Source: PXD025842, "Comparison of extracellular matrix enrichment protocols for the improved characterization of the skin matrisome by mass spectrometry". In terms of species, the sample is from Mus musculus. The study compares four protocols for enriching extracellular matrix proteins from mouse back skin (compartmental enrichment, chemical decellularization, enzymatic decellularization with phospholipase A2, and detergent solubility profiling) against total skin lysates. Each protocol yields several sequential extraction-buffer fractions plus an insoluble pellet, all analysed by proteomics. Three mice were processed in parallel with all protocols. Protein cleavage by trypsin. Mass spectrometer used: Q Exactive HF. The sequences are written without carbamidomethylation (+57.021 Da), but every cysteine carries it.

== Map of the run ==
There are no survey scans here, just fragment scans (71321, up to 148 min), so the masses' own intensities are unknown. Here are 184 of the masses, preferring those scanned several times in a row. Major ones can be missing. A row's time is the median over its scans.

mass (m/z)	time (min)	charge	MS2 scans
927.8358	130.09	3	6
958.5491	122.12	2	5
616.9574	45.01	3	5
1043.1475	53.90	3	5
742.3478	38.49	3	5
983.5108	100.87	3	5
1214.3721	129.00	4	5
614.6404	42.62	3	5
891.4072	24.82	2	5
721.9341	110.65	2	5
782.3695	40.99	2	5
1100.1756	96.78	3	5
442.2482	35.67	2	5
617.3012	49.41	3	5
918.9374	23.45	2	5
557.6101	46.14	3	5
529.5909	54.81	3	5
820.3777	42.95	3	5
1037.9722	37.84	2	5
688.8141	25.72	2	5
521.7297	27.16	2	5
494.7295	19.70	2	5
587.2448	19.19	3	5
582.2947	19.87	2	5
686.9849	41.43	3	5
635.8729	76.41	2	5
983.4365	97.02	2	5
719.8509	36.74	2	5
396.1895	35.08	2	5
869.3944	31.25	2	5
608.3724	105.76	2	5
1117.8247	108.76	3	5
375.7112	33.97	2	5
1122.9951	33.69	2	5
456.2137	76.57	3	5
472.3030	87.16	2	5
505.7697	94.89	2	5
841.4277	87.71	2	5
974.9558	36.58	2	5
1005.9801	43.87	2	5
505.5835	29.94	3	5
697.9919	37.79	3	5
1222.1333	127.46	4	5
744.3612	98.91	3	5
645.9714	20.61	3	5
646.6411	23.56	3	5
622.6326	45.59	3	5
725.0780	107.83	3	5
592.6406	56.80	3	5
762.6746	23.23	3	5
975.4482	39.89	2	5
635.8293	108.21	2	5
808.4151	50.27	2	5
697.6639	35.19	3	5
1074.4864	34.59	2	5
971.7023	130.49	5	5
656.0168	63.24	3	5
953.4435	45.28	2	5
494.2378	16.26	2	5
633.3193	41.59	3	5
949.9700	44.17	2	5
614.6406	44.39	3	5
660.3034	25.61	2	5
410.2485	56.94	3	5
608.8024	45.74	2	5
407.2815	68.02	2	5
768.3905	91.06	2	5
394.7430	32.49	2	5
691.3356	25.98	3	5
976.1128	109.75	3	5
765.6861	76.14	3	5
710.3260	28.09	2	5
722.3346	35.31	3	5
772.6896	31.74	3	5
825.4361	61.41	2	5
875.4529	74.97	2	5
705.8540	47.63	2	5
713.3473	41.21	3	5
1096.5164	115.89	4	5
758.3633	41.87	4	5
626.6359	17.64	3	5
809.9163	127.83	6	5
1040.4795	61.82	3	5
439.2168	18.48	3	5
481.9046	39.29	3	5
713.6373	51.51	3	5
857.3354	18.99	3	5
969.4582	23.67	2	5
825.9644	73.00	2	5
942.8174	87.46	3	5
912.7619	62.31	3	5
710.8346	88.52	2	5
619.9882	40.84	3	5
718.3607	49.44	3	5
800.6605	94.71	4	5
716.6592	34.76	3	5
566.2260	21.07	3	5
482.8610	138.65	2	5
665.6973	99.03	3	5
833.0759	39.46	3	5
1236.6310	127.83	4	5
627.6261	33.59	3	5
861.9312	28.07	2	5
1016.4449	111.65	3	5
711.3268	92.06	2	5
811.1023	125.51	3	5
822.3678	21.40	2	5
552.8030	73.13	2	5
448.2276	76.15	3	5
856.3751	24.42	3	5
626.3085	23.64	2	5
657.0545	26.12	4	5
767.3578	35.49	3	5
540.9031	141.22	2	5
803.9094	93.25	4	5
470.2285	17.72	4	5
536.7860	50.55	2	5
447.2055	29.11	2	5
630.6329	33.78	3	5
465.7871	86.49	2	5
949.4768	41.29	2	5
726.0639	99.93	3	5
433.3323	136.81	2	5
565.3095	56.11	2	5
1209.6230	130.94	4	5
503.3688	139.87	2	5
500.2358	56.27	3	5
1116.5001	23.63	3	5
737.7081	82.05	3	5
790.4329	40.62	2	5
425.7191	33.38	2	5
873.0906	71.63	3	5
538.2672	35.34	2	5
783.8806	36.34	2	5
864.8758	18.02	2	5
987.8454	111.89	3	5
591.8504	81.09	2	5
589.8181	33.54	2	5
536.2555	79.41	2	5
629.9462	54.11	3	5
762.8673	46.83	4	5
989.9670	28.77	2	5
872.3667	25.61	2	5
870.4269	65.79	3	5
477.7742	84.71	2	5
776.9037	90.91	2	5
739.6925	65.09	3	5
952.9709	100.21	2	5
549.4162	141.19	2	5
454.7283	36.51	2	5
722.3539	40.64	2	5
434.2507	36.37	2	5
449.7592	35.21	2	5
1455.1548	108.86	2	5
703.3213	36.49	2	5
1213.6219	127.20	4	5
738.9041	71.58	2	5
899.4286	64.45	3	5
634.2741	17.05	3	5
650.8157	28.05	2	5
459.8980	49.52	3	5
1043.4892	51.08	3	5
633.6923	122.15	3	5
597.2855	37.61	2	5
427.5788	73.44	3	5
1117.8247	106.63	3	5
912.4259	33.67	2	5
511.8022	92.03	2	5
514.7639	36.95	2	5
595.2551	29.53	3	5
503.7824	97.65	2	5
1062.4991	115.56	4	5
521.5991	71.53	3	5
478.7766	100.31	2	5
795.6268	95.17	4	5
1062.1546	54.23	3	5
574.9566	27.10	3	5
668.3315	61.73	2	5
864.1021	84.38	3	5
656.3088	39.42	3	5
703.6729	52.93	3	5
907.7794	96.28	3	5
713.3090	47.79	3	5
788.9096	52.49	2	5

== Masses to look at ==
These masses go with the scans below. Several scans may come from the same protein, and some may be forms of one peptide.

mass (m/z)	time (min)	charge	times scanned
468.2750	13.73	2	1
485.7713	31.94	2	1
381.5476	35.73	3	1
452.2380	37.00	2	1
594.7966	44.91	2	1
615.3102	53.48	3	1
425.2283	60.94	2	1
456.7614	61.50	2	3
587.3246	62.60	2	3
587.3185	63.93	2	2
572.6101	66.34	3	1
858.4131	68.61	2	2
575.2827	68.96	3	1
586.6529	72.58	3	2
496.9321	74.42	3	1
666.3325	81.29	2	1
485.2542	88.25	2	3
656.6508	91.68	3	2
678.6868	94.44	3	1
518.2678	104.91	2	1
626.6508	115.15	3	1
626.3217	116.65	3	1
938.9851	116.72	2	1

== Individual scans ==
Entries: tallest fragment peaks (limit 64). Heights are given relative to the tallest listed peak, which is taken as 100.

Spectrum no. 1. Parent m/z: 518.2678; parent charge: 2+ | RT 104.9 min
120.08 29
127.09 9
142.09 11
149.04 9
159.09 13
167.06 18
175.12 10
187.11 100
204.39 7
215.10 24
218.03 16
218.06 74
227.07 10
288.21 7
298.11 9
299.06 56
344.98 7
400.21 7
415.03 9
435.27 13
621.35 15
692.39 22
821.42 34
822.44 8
Fragment matches: [(175.12, "y1"), (288.21, "y2"), (435.27, "y3"), (621.35, "y4"), (692.39, "y5"), (821.42, "y6"), (215.10, "b2"), (187.11, "a2"), (120.08, "imm(F)"), (159.09, "imm(W)")]
Peptide: DVEAWFLR - very high
Protein: Keratin, type I cytoskeletal 16 (Krt16, Q9Z2K1) (or a close relative)

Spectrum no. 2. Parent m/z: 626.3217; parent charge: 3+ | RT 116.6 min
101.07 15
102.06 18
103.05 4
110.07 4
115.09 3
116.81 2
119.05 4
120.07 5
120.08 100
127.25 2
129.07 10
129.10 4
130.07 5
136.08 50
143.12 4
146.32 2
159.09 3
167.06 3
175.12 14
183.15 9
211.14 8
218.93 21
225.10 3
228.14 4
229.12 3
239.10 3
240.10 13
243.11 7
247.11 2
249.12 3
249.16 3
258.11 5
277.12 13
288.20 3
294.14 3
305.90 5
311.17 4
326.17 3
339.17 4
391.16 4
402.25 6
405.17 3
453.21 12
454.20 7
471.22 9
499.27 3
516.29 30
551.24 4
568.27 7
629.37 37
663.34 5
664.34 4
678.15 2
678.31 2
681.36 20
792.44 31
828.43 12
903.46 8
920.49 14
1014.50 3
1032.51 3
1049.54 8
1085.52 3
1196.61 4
Fragment matches: [(175.12, "y1"), (288.20, "y2"), (402.25, "y3"), (516.29, "y4"), (629.37, "y5"), (792.44, "y6"), (920.49, "y7"), (1049.54, "y8"), (1196.61, "y9"), (243.11, "b2"), (471.22, "b4"), (568.27, "b5"), (681.36, "b6"), (828.43, "b7"), (1085.52, "b9"), (499.27, "y4-17"), (903.46, "y7-17"), (1032.51, "y8-17"), (225.10, "b2-18"), (339.17, "b3-17"), (453.21, "b4-18"), (551.24, "b5-17"), (663.34, "b6-18"), (664.34, "b6-17"), (101.07, "a1"), (183.15, "internal-PL-28"), (211.14, "internal-PL"), (228.14, "internal-NL"), (229.12, "internal-LD"), (240.10, "internal-EQ-18"), (249.12, "internal-FE-28"), (258.11, "internal-EQ"), (277.12, "internal-FE"), (326.17, "internal-LDP"), (405.17, "internal-FEQ"), (102.06, "imm(E)"), (120.08, "imm(F)"), (136.08, "imm(Y)")]
Peptide: QNLDPLFEQYINNLR - very high
Protein: Keratin, type II cytoskeletal 5 (Krt5, Q922U2) (or a close relative)

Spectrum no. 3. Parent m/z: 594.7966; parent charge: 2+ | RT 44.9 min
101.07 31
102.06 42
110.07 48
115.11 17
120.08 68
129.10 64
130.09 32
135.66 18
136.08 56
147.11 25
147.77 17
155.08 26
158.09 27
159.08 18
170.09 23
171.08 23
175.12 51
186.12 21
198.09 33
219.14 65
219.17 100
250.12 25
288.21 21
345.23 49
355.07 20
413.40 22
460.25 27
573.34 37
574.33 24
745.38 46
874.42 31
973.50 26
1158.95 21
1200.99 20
Fragment matches: [(175.12, "y1"), (288.21, "y2"), (345.23, "y3"), (460.25, "y4"), (573.34, "y5"), (745.38, "y7"), (874.42, "y8"), (973.50, "y9"), (158.09, "y1-17"), (198.09, "b2-18"), (101.07, "a1"), (102.06, "imm(E)")]
Peptide: QSVEGDIN(deam)GLR - very high
Protein: Keratin, type I cytoskeletal 16 (Krt16, Q9Z2K1) (or a close relative)

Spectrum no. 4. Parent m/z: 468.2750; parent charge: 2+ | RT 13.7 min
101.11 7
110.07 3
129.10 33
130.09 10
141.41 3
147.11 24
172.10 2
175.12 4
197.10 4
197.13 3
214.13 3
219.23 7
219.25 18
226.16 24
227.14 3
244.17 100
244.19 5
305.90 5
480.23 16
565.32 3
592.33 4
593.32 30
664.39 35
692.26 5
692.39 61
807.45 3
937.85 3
Fragment matches: [(147.11, "y1"), (244.17, "y2"), (214.13, "b2"), (480.23, "b4"), (593.32, "b5"), (692.39, "b6"), (129.10, "y1-18"), (130.09, "y1-17"), (226.16, "y2-18"), (227.14, "y2-17"), (197.10, "b2-17"), (565.32, "a5"), (664.39, "a6"), (197.13, "internal-VP"), (101.11, "imm(K)"), (110.07, "imm(H)")]
Peptide: GRHEIVPK - very high
Protein: Proteasome subunit alpha type-3 (Psma3, O70435)

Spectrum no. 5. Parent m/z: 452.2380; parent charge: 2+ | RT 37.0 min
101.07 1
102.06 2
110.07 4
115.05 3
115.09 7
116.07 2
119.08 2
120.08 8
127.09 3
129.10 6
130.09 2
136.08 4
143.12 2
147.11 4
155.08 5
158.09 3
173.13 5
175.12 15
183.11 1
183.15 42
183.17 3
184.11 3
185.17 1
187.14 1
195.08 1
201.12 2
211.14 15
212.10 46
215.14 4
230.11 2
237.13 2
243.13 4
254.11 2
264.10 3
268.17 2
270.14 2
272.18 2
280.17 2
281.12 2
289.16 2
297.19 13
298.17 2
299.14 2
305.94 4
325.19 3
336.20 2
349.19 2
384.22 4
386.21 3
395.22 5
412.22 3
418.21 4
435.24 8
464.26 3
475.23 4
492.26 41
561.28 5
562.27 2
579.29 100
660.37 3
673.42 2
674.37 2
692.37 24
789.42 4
Fragment matches: [(175.12, "y1"), (435.24, "y3"), (492.26, "y4"), (579.29, "y5"), (692.37, "y6"), (789.42, "y7"), (395.22, "y7(2+)"), (115.05, "b2"), (212.10, "b3"), (325.19, "b4"), (412.22, "b5"), (158.09, "y1-17"), (418.21, "y3-17"), (475.23, "y4-17"), (561.28, "y5-18"), (562.27, "y5-17"), (674.37, "y6-18"), (386.21, "y7-18(2+)"), (184.11, "a3"), (297.19, "a4"), (384.22, "a5"), (127.09, "internal-GP-28"), (155.08, "internal-GP"), (173.13, "internal-LS-28"), (183.11, "internal-LS-18"), (183.15, "internal-PL-28"), (201.12, "internal-LS"), (211.14, "internal-PL"), (268.17, "internal-GPL"), (280.17, "internal-PLS-18"), (298.17, "internal-PLS"), (136.08, "imm(Y)")]
Peptide: GGPLSGPYR - very high
Protein: Carbonic anhydrase 3 (Ca3, P16015)

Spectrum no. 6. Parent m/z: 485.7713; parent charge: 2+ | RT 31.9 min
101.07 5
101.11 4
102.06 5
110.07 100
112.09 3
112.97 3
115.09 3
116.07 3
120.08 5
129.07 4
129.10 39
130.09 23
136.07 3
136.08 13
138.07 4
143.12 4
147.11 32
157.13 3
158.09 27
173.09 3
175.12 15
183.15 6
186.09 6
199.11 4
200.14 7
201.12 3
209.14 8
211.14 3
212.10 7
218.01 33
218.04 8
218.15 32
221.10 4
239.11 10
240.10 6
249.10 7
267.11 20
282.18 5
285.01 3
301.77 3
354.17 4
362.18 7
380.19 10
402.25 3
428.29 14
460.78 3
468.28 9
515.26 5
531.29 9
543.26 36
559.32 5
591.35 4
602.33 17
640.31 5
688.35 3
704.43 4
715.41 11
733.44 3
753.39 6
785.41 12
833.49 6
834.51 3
Fragment matches: [(147.11, "y1"), (218.15, "y2"), (428.29, "y4"), (591.35, "y5"), (704.43, "y6"), (833.49, "y7"), (267.11, "b2"), (380.19, "b3"), (543.26, "b4"), (640.31, "b5"), (753.39, "b6"), (129.10, "y1-18"), (130.09, "y1-17"), (200.14, "y2-18"), (201.12, "y2-17"), (249.10, "b2-18"), (362.18, "b3-18"), (239.11, "a2"), (515.26, "a4"), (183.15, "internal-PI-28"), (211.14, "internal-PI"), (282.18, "internal-PIA"), (101.11, "imm(K)"), (102.06, "imm(E)"), (110.07, "imm(H)"), (136.08, "imm(Y)")]
Peptide: HELYPIAK - very high
Protein: Carbonic anhydrase 3 (Ca3, P16015)

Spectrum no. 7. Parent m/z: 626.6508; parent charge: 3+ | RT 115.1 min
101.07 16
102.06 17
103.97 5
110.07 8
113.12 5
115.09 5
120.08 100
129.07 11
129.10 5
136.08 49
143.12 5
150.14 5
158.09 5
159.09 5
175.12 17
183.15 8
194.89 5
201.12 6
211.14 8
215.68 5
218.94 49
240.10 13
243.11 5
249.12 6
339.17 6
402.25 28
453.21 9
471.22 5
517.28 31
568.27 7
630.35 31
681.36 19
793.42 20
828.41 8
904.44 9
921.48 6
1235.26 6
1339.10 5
Against scan 2, the neutral mass is about 0.99 Da heavier. The peaks in common include that scan's b2, b4, b5, b6, y1 and y3. Moved by the same mass: scan 2's y4 to 517.28, y5 to 630.35, y6 to 793.42, y7 to 921.48.
Fragment matches: [(175.12, "y1"), (402.25, "y3"), (517.28, "y4"), (630.35, "y5"), (793.42, "y6"), (921.48, "y7"), (243.11, "b2"), (471.22, "b4"), (568.27, "b5"), (681.36, "b6"), (158.09, "y1-17"), (904.44, "y7-17"), (339.17, "b3-17"), (453.21, "b4-18"), (101.07, "a1"), (183.15, "internal-PL-28"), (211.14, "internal-PL"), (102.06, "imm(E)"), (120.08, "imm(F)"), (136.08, "imm(Y)")]
Peptide: QNLDPLFEQYIN(deam)NLR - very high
Protein: Keratin, type II cytoskeletal 5 (Krt5, Q922U2) (or a close relative)

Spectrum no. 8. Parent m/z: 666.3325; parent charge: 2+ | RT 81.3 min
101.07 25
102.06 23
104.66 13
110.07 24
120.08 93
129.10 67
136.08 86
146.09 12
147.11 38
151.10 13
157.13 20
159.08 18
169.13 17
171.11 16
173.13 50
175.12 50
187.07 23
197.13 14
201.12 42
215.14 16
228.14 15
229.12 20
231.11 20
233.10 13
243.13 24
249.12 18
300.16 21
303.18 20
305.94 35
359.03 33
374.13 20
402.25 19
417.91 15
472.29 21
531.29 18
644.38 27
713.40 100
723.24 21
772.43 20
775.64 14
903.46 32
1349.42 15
Fragment matches: [(175.12, "y1"), (402.25, "y3"), (531.29, "y4"), (644.38, "y5"), (772.43, "y6"), (903.46, "y7"), (187.07, "b2"), (300.16, "b3"), (159.08, "a2"), (101.07, "imm(Q)"), (102.06, "imm(E)")]
Peptide: ADLEMQIENLR - very high
Protein: Keratin, type I cytoskeletal 16 (Krt16, Q9Z2K1) (or a close relative)

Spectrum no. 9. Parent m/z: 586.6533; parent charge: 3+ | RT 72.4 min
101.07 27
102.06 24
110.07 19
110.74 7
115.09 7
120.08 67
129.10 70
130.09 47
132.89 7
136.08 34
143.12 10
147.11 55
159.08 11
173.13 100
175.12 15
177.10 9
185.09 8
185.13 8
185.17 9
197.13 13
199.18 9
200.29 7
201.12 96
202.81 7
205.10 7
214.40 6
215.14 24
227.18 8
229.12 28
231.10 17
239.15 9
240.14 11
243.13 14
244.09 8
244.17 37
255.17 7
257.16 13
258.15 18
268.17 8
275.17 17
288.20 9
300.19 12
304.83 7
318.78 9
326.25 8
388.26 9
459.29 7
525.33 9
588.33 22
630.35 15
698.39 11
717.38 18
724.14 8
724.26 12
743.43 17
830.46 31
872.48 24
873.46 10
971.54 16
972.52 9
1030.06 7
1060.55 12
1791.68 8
Fragment matches: [(147.11, "y1"), (275.17, "y2"), (388.26, "y3"), (459.29, "y4"), (588.33, "y5"), (717.38, "y6"), (830.46, "y7"), (1060.55, "y9"), (698.39, "b6"), (129.10, "y1-18"), (130.09, "y1-17"), (257.16, "y2-18"), (258.15, "y2-17"), (159.08, "a2"), (101.07, "imm(Q)"), (102.06, "imm(E)")]
Peptide: DARNKLTELEEALQK - very high
Protein: Keratin, type II cytoskeletal 5 (Krt5, Q922U2) (or a close relative)
Likely co-fragmented peptide: SLVEIADTVPK, charge 2, m/z 586.34; its peaks: b2 201.12, y2 244.17, b3 300.19, y6 630.35, y7 743.43, y8 872.48, y9 971.54

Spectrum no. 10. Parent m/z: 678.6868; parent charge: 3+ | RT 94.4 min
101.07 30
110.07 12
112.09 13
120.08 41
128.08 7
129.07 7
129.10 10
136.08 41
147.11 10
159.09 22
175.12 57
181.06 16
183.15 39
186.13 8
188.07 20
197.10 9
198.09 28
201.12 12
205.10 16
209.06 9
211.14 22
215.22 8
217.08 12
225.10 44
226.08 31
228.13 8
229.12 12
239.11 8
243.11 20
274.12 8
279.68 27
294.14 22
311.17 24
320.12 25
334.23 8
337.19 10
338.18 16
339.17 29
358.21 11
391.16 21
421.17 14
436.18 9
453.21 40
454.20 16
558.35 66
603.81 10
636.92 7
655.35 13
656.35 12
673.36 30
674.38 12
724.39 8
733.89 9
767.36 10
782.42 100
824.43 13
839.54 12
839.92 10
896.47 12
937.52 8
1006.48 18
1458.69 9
Relative to scan 7, the neutral mass is about 156.11 Da heavier. The peaks in common include that scan's b2 and y1. Shifted by that mass: scan 7's y3 to 558.35 (y4 here).
Fragment matches: [(175.12, "y1"), (558.35, "y4"), (279.68, "y4(2+)"), (337.19, "y5(2+)"), (603.81, "y9(2+)"), (733.89, "y11(2+)"), (782.42, "y12(2+)"), (896.47, "y14(2+)"), (243.11, "b2"), (656.35, "y5-17"), (225.10, "b2-18"), (226.08, "b2-17"), (338.18, "b3-18"), (339.17, "b3-17"), (453.21, "b4-18"), (1458.69, "b12-18"), (101.07, "a1"), (183.15, "internal-PL-28"), (201.12, "internal-LD-28"), (211.14, "internal-PL"), (228.13, "internal-NL"), (229.12, "internal-LD"), (358.21, "internal-PLF"), (421.17, "internal-EQY"), (112.09, "imm(R-17)"), (120.08, "imm(F)"), (136.08, "imm(Y)")]
Peptide: QNLDPLFEQYIN(deam)NLRR - very high
Protein: Keratin, type II cytoskeletal 5 (Krt5, Q922U2) (or a close relative)

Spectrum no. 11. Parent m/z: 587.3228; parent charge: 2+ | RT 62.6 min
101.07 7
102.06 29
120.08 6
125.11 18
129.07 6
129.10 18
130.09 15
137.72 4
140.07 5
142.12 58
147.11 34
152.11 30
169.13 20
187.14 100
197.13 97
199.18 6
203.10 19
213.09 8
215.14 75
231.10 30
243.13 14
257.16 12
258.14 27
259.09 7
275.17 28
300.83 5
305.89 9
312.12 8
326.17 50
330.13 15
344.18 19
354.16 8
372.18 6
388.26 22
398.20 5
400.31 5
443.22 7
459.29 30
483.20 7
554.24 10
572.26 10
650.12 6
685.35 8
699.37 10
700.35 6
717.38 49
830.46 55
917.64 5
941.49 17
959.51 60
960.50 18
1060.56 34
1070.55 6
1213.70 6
Relative to scan 9, the neutral mass is about 584.31 Da lighter. The peaks in common include that scan's y1, y2, y3, y4, y6, y7 and y9.
Fragment matches: [(147.11, "y1"), (275.17, "y2"), (388.26, "y3"), (459.29, "y4"), (717.38, "y6"), (830.46, "y7"), (959.51, "y8"), (1060.56, "y9"), (215.14, "b2"), (344.18, "b3"), (129.10, "y1-18"), (130.09, "y1-17"), (257.16, "y2-18"), (258.14, "y2-17"), (699.37, "y6-18"), (700.35, "y6-17"), (941.49, "y8-18"), (197.13, "b2-18"), (326.17, "b3-18"), (187.14, "a2"), (203.10, "internal-TE-28"), (213.09, "internal-TE-18"), (231.10, "internal-TE"), (243.13, "internal-EL"), (259.09, "internal-EE"), (312.12, "internal-EEA-18"), (330.13, "internal-EEA"), (354.16, "internal-ELE-18"), (372.18, "internal-ELE"), (443.22, "internal-LEEA"), (101.07, "imm(Q)"), (102.06, "imm(E)")]
Peptide: LTELEEALQK - very high
Protein: Keratin, type II cytoskeletal 5 (Krt5, Q922U2) (or a close relative)

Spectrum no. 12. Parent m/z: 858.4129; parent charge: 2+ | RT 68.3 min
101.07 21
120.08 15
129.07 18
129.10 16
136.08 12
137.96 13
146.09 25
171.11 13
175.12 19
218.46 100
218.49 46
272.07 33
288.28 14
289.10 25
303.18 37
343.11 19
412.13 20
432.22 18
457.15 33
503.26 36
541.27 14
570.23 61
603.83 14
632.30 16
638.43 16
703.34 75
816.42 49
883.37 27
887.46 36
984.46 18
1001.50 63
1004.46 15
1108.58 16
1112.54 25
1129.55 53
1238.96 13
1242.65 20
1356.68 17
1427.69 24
Fragment matches: [(175.12, "y1"), (303.18, "y2"), (432.22, "y3"), (503.26, "y4"), (632.30, "y5"), (703.34, "y6"), (816.42, "y7"), (887.46, "y8"), (1001.50, "y9"), (1129.55, "y10"), (1242.65, "y11"), (1356.68, "y12"), (289.10, "b2"), (984.46, "y9-17"), (1112.54, "y10-17"), (272.07, "b2-17"), (343.11, "b3-17"), (457.15, "b4-17"), (570.23, "b5-17"), (883.37, "b8-17"), (101.07, "a1")]
Peptide: QCANLQNAIAEAEQR - very high
Protein: Keratin, type II cytoskeletal 5 (Krt5, Q922U2) (or a close relative)

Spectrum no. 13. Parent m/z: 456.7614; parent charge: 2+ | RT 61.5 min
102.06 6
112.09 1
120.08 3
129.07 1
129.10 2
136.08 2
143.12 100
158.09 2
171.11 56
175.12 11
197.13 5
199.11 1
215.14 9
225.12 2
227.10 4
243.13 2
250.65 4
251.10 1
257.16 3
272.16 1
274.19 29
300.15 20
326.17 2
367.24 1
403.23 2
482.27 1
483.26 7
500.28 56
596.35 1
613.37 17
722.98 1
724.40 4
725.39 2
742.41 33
Fragment matches: [(175.12, "y1"), (274.19, "y2"), (403.23, "y3"), (500.28, "y4"), (250.65, "y4(2+)"), (613.37, "y5"), (742.41, "y6"), (171.11, "b2"), (300.15, "b3"), (158.09, "y1-17"), (257.16, "y2-17"), (482.27, "y4-18"), (483.26, "y4-17"), (724.40, "y6-18"), (143.12, "a2"), (272.16, "a3"), (199.11, "internal-PE-28"), (215.14, "internal-IE-28"), (225.12, "internal-IE-18"), (227.10, "internal-PE"), (243.13, "internal-IE"), (326.17, "internal-PEV"), (102.06, "imm(E)"), (112.09, "imm(R-17)")]
Peptide: GIEIPEVR - very high
Protein: Dihydrolipoyl dehydrogenase, mitochondrial (Dld, O08749)

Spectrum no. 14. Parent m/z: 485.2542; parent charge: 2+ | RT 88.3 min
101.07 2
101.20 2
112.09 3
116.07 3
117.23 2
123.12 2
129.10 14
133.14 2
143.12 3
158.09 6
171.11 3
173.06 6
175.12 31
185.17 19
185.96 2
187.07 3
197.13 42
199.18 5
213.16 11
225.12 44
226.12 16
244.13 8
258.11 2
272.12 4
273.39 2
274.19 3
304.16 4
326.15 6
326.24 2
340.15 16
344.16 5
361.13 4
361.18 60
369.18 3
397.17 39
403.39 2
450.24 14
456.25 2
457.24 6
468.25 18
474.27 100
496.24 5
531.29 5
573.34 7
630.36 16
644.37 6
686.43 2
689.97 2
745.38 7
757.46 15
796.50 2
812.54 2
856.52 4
Fragment matches: [(175.12, "y1"), (304.16, "y2"), (361.18, "y3"), (474.27, "y4"), (573.34, "y5"), (630.36, "y6"), (745.38, "y7"), (225.12, "b2"), (340.15, "b3"), (397.17, "b4"), (496.24, "b5"), (158.09, "y1-17"), (344.16, "y3-17"), (456.25, "y4-18"), (457.24, "y4-17"), (197.13, "a2"), (369.18, "a4"), (468.25, "a5"), (143.12, "internal-LG-28"), (171.11, "internal-LG"), (173.06, "internal-DG"), (185.17, "internal-VL-28"), (187.07, "internal-GE"), (213.16, "internal-VL"), (272.12, "internal-DGV"), (101.07, "imm(Q)"), (112.09, "imm(R-17)")]
Peptide: (pyro)-QLDGVLGER - very high
Protein: Keratin, type II cytoskeletal 5 (Krt5, Q922U2) (or a close relative)

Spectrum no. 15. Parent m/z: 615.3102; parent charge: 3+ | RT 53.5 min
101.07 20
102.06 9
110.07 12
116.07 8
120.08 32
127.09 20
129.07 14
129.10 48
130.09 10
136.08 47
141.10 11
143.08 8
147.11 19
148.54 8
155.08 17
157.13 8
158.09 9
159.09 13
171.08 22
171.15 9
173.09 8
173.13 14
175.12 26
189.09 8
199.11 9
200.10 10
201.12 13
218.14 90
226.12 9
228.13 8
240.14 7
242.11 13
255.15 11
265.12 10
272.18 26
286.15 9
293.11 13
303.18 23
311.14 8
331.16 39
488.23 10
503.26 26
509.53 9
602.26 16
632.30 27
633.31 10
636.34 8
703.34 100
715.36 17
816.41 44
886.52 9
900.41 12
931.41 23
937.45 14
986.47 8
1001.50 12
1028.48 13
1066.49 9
Against scan 12, this peptide measures about 128.10 Da heavier. The peaks in common include scan 12's y1, y2, y4, y5, y6, y7 and y9.
Fragment matches: [(175.12, "y1"), (303.18, "y2"), (503.26, "y4"), (632.30, "y5"), (703.34, "y6"), (816.41, "y7"), (1001.50, "y9"), (488.23, "b4"), (602.26, "b5"), (715.36, "b6"), (1028.48, "b9"), (158.09, "y1-17"), (286.15, "y2-17"), (240.14, "b2-17"), (101.07, "imm(Q)"), (102.06, "imm(E)")]
Peptide: KQCANLQNAIAEAEQR - very high
Protein: Keratin, type II cytoskeletal 5 (Krt5, Q922U2) (or a close relative)

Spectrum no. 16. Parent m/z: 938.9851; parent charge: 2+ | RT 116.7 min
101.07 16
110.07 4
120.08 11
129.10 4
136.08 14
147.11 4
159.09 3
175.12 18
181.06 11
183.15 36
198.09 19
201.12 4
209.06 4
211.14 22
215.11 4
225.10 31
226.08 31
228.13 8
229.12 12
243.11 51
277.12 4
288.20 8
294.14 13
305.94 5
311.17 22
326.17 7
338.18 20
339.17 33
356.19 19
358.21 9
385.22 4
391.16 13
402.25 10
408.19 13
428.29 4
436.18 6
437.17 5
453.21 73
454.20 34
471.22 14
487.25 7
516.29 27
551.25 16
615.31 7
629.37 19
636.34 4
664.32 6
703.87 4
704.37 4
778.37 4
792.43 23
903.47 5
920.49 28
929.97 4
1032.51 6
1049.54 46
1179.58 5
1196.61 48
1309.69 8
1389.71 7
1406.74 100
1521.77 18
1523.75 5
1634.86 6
Same neutral mass as scan 2, in a different charge state and at about the same time. Recurring here: that scan's y2, y3, y4, y5, y6, y7, y8 and y9.
Fragment matches: [(175.12, "y1"), (288.20, "y2"), (402.25, "y3"), (516.29, "y4"), (629.37, "y5"), (792.43, "y6"), (920.49, "y7"), (1049.54, "y8"), (1196.61, "y9"), (1309.69, "y10"), (1406.74, "y11"), (703.87, "y11(2+)"), (1521.77, "y12"), (1634.86, "y13"), (243.11, "b2"), (356.19, "b3"), (471.22, "b4"), (385.22, "y3-17"), (903.47, "y7-17"), (1032.51, "y8-17"), (1179.58, "y9-17"), (1389.71, "y11-17"), (225.10, "b2-18"), (226.08, "b2-17"), (338.18, "b3-18"), (339.17, "b3-17"), (453.21, "b4-18"), (454.20, "b4-17"), (551.25, "b5-17"), (664.32, "b6-17"), (101.07, "a1"), (215.11, "a2"), (929.97, "precursor-18(2+)"), (183.15, "internal-PL-28"), (201.12, "internal-LD-28"), (211.14, "internal-PL"), (228.13, "internal-NL"), (229.12, "internal-LD"), (277.12, "internal-FE"), (326.17, "internal-LDP"), (358.21, "internal-PLF"), (487.25, "internal-PLFE"), (615.31, "internal-PLFEQ"), (778.37, "internal-PLFEQY"), (120.08, "imm(F)"), (136.08, "imm(Y)"), (704.37, "y11(2+)+i")]
Peptide: QNLDPLFEQYINNLR - very high
Protein: Keratin, type II cytoskeletal 5 (Krt5, Q922U2) (or a close relative)

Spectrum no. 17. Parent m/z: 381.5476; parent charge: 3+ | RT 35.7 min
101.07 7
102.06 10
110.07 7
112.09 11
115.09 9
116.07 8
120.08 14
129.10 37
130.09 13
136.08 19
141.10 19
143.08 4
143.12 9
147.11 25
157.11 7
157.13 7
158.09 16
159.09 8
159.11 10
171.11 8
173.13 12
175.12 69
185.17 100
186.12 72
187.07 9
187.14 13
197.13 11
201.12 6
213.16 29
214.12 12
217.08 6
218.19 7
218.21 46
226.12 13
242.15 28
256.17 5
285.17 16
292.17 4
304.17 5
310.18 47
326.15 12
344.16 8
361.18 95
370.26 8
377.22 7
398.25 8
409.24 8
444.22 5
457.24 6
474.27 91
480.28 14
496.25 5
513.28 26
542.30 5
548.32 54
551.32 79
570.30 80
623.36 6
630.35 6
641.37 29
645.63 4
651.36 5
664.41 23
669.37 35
Relative to scan 14, this peptide measures about 173.13 Da heavier. The peaks in common include scan 14's y1, y2, y3, y4 and y6. Shifted by that mass: scan 14's b2 to 398.25 (b3 here), b3 to 513.28 (b4 here), b4 to 570.30 (b5 here), b5 to 669.37 (b6 here).
Fragment matches: [(175.12, "y1"), (304.17, "y2"), (361.18, "y3"), (474.27, "y4"), (630.35, "y6"), (285.17, "b2"), (398.25, "b3"), (513.28, "b4"), (570.30, "b5"), (669.37, "b6"), (157.11, "y1-18"), (158.09, "y1-17"), (344.16, "y3-17"), (457.24, "y4-17"), (496.25, "b4-17"), (651.36, "b6-18"), (370.26, "a3"), (641.37, "a6"), (101.07, "imm(Q)"), (102.06, "imm(E)"), (112.09, "imm(R-17)")]
Peptide: RQLDGVLGER - very high
Protein: Keratin, type II cytoskeletal 5 (Krt5, Q922U2) (or a close relative)
Likely co-fragmented peptide: VLAAVYK, charge 2, m/z 382.24; its peaks: y1 147.11, b2 213.16, y2 310.18, y3 409.24, y4 480.28, y5 551.32, y6 664.41

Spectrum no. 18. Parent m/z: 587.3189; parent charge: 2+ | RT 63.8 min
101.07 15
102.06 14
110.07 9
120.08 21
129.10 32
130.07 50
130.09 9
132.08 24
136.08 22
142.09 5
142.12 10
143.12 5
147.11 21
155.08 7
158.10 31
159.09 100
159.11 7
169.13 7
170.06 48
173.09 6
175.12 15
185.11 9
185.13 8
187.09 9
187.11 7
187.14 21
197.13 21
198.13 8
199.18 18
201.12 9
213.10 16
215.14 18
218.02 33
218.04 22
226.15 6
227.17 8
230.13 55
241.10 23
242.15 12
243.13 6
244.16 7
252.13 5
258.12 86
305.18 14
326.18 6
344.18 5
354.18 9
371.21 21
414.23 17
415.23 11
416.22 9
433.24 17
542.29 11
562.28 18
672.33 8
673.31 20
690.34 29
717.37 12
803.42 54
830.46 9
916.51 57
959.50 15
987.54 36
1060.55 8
Fragment matches: [(147.11, "y1"), (305.18, "y3"), (433.24, "y4"), (562.28, "y5"), (690.34, "y6"), (803.42, "y7"), (916.51, "y8"), (987.54, "y9"), (258.12, "b2"), (371.21, "b3"), (129.10, "y1-18"), (130.09, "y1-17"), (415.23, "y4-18"), (416.22, "y4-17"), (672.33, "y6-18"), (673.31, "y6-17"), (230.13, "a2"), (185.13, "internal-AL"), (199.18, "internal-LL-28"), (227.17, "internal-LL"), (242.15, "internal-LQ"), (101.07, "imm(Q)"), (102.06, "imm(E)"), (159.09, "imm(W)")]
Peptide: WALLQEQGTK - very high
Protein: Keratin, type II cytoskeletal 5 (Krt5, Q922U2) (or a close relative)

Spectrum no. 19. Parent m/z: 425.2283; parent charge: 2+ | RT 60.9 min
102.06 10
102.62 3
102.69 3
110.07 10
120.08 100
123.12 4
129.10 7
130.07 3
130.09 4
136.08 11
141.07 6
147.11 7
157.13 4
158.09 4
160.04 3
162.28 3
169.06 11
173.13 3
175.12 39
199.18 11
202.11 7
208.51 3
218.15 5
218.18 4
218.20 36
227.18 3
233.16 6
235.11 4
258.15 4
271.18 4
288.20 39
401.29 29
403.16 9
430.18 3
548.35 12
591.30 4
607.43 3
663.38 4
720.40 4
Fragment matches: [(175.12, "y1"), (288.20, "y2"), (401.29, "y3"), (548.35, "y4"), (663.38, "y5"), (720.40, "y6"), (158.09, "y1-17"), (271.18, "y2-17"), (169.06, "b2-18"), (102.06, "a1"), (199.18, "internal-LL-28"), (227.18, "internal-LL"), (120.08, "imm(F)")]
Peptide: EGDFLLR - very high
Protein: Calpain-1 catalytic subunit (Capn1, O35350) (or a close relative)

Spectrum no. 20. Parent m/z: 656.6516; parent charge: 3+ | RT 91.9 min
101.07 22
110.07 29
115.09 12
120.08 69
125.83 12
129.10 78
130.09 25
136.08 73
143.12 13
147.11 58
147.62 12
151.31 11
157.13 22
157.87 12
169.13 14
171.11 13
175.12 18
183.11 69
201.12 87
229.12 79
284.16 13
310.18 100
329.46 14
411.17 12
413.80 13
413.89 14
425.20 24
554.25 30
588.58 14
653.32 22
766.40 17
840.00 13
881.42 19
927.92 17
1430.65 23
Fragment matches: [(147.11, "y1"), (310.18, "y2"), (425.20, "y3"), (554.25, "y4"), (653.32, "y5"), (766.40, "y6"), (881.42, "y7"), (229.12, "b2"), (129.10, "y1-18"), (130.09, "y1-17"), (201.12, "a2"), (101.07, "imm(Q)"), (136.08, "imm(Y)")]
Peptide: LDSELRNMQDLVEDYK - very high
Protein: Keratin, type II cytoskeletal 5 (Krt5, Q922U2) (or a close relative)

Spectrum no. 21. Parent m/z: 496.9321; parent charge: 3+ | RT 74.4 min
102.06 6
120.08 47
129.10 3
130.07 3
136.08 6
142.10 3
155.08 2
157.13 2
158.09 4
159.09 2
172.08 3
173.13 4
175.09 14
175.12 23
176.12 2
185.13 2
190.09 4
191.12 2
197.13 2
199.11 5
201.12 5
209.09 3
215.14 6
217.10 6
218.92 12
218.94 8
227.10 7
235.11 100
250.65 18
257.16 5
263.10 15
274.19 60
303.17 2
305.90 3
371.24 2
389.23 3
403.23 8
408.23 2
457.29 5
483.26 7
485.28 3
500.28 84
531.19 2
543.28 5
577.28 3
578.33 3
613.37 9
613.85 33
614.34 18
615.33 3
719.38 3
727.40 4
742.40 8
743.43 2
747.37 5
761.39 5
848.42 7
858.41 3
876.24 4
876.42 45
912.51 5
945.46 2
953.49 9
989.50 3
Relative to scan 13, the neutral mass is about 576.27 Da heavier. The peaks in common include scan 13's y1, y2, y3, y4, y4(2+), y5 and y6. Shifted by that mass: that scan's b2 to 747.37 (b7 here), b3 to 876.42 (b8 here).
Fragment matches: [(175.12, "y1"), (274.19, "y2"), (403.23, "y3"), (500.28, "y4"), (250.65, "y4(2+)"), (613.37, "y5"), (742.40, "y6"), (912.51, "y8"), (578.33, "y10(2+)"), (613.85, "y11(2+)"), (263.10, "b2"), (577.28, "b5"), (747.37, "b7"), (876.42, "b8"), (989.50, "b9"), (158.09, "y1-17"), (257.16, "y2-17"), (483.26, "y4-17"), (858.41, "b8-18"), (235.11, "a2"), (719.38, "a7"), (848.42, "a8"), (199.11, "internal-PE-28"), (209.09, "internal-PE-18"), (227.10, "internal-PE"), (102.06, "imm(E)"), (120.08, "imm(F)"), (176.12, "y1+i")]
Peptide: DFASRGIEIPEVR - very high
Protein: Dihydrolipoyl dehydrogenase, mitochondrial (Dld, O08749)

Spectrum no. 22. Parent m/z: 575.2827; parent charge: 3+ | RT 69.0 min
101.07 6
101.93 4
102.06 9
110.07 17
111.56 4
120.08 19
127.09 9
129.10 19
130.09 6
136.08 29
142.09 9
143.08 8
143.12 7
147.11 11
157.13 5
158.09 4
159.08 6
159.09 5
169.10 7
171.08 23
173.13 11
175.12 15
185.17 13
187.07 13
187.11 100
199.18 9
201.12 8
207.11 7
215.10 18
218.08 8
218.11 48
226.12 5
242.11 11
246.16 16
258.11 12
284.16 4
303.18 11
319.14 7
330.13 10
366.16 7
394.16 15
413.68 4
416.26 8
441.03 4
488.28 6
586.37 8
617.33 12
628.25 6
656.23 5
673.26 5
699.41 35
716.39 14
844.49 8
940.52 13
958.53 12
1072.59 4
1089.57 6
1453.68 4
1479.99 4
Fragment matches: [(175.12, "y1"), (246.16, "y2"), (488.28, "y4"), (617.33, "y5"), (716.39, "y6"), (844.49, "y7"), (958.53, "y8"), (1089.57, "y9"), (215.10, "b2"), (330.13, "b3"), (158.09, "y1-17"), (940.52, "y8-18"), (187.11, "a2"), (258.11, "internal-DAA"), (102.06, "imm(E)"), (136.08, "imm(Y)")]
Peptide: DVDAAYMNKVELEAR - very high
Protein: Keratin, type II cytoskeletal 5 (Krt5, Q922U2) (or a close relative)

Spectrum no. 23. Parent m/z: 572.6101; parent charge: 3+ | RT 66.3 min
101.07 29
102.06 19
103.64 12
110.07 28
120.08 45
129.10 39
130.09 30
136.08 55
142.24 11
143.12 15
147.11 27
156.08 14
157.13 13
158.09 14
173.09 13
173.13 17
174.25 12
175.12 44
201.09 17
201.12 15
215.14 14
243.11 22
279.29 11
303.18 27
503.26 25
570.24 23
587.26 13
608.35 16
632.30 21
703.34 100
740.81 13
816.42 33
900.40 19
The same neutral mass as scan 12, in a different charge state, but 2 min earlier. The peaks in common include scan 12's y1, y2, y4, y5, y6 and y7.
Fragment matches: [(175.12, "y1"), (303.18, "y2"), (503.26, "y4"), (632.30, "y5"), (703.34, "y6"), (816.42, "y7"), (587.26, "b5"), (900.40, "b8"), (158.09, "y1-17"), (570.24, "b5-17"), (101.07, "a1"), (173.09, "internal-AE-28"), (201.09, "internal-AE"), (243.11, "internal-QN"), (102.06, "imm(E)")]
Peptide: QCANLQNAIAEAEQR - very high
Protein: Keratin, type II cytoskeletal 5 (Krt5, Q922U2) (or a close relative)

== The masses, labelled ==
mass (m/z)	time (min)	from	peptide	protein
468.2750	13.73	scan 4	GRHEIVPK	Psma3
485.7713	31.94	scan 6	HELYPIAK	Ca3
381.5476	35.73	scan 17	RQLDGVLGER	Krt5 (or a close relative)
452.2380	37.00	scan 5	GGPLSGPYR	Ca3
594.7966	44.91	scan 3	QSVEGDIN(deam)GLR	Krt16 (or a close relative)
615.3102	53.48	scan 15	KQCANLQNAIAEAEQR	Krt5 (or a close relative)
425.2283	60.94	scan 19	EGDFLLR	Capn1 (or a close relative)
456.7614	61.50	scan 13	GIEIPEVR	Dld
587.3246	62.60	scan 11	LTELEEALQK	Krt5 (or a close relative)
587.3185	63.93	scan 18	WALLQEQGTK	Krt5 (or a close relative)
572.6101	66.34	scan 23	QCANLQNAIAEAEQR	Krt5 (or a close relative)
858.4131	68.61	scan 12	QCANLQNAIAEAEQR	Krt5 (or a close relative)
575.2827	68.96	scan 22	DVDAAYMNKVELEAR	Krt5 (or a close relative)
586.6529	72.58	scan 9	DARNKLTELEEALQK	Krt5 (or a close relative)
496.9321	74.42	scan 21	DFASRGIEIPEVR	Dld
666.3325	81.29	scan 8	ADLEMQIENLR	Krt16 (or a close relative)
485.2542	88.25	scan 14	(pyro)-QLDGVLGER	Krt5 (or a close relative)
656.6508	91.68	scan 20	LDSELRNMQDLVEDYK	Krt5 (or a close relative)
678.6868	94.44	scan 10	QNLDPLFEQYIN(deam)NLRR	Krt5 (or a close relative)
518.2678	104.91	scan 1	DVEAWFLR	Krt16 (or a close relative)
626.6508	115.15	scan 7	QNLDPLFEQYIN(deam)NLR	Krt5 (or a close relative)
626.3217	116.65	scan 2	QNLDPLFEQYINNLR	Krt5 (or a close relative)
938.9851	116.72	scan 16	QNLDPLFEQYINNLR	Krt5 (or a close relative)

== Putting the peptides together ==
- Scans 1, 3 and 8: 3 peptides of Keratin, type I cytoskeletal 16 (Krt16, Q9Z2K1). These scans cover residues 210-220, 231-241 and 299-306 of its 469 residues.
- Scans 2, 7, 9, 10, 11, 12, 14, 15, 16, 17, 18, 20, 22 and 23: 11 peptides of Keratin, type II cytoskeletal 5 (Krt5, Q922U2). These scans cover residues 194-203, 207-231, 234-249, 272-286, 399-414 and 421-435 of its 580 residues. 1 of the peptides could also come from a close relative.
- Scans 5 and 6: 2 peptides of Carbonic anhydrase 3 (Ca3, P16015). These scans cover residues 17-24 and 81-89 of its 260 residues.
- Scans 13 and 21: 2 peptides of Dihydrolipoyl dehydrogenase, mitochondrial (Dld, O08749). These scans cover residues 105-117 of its 509 residues.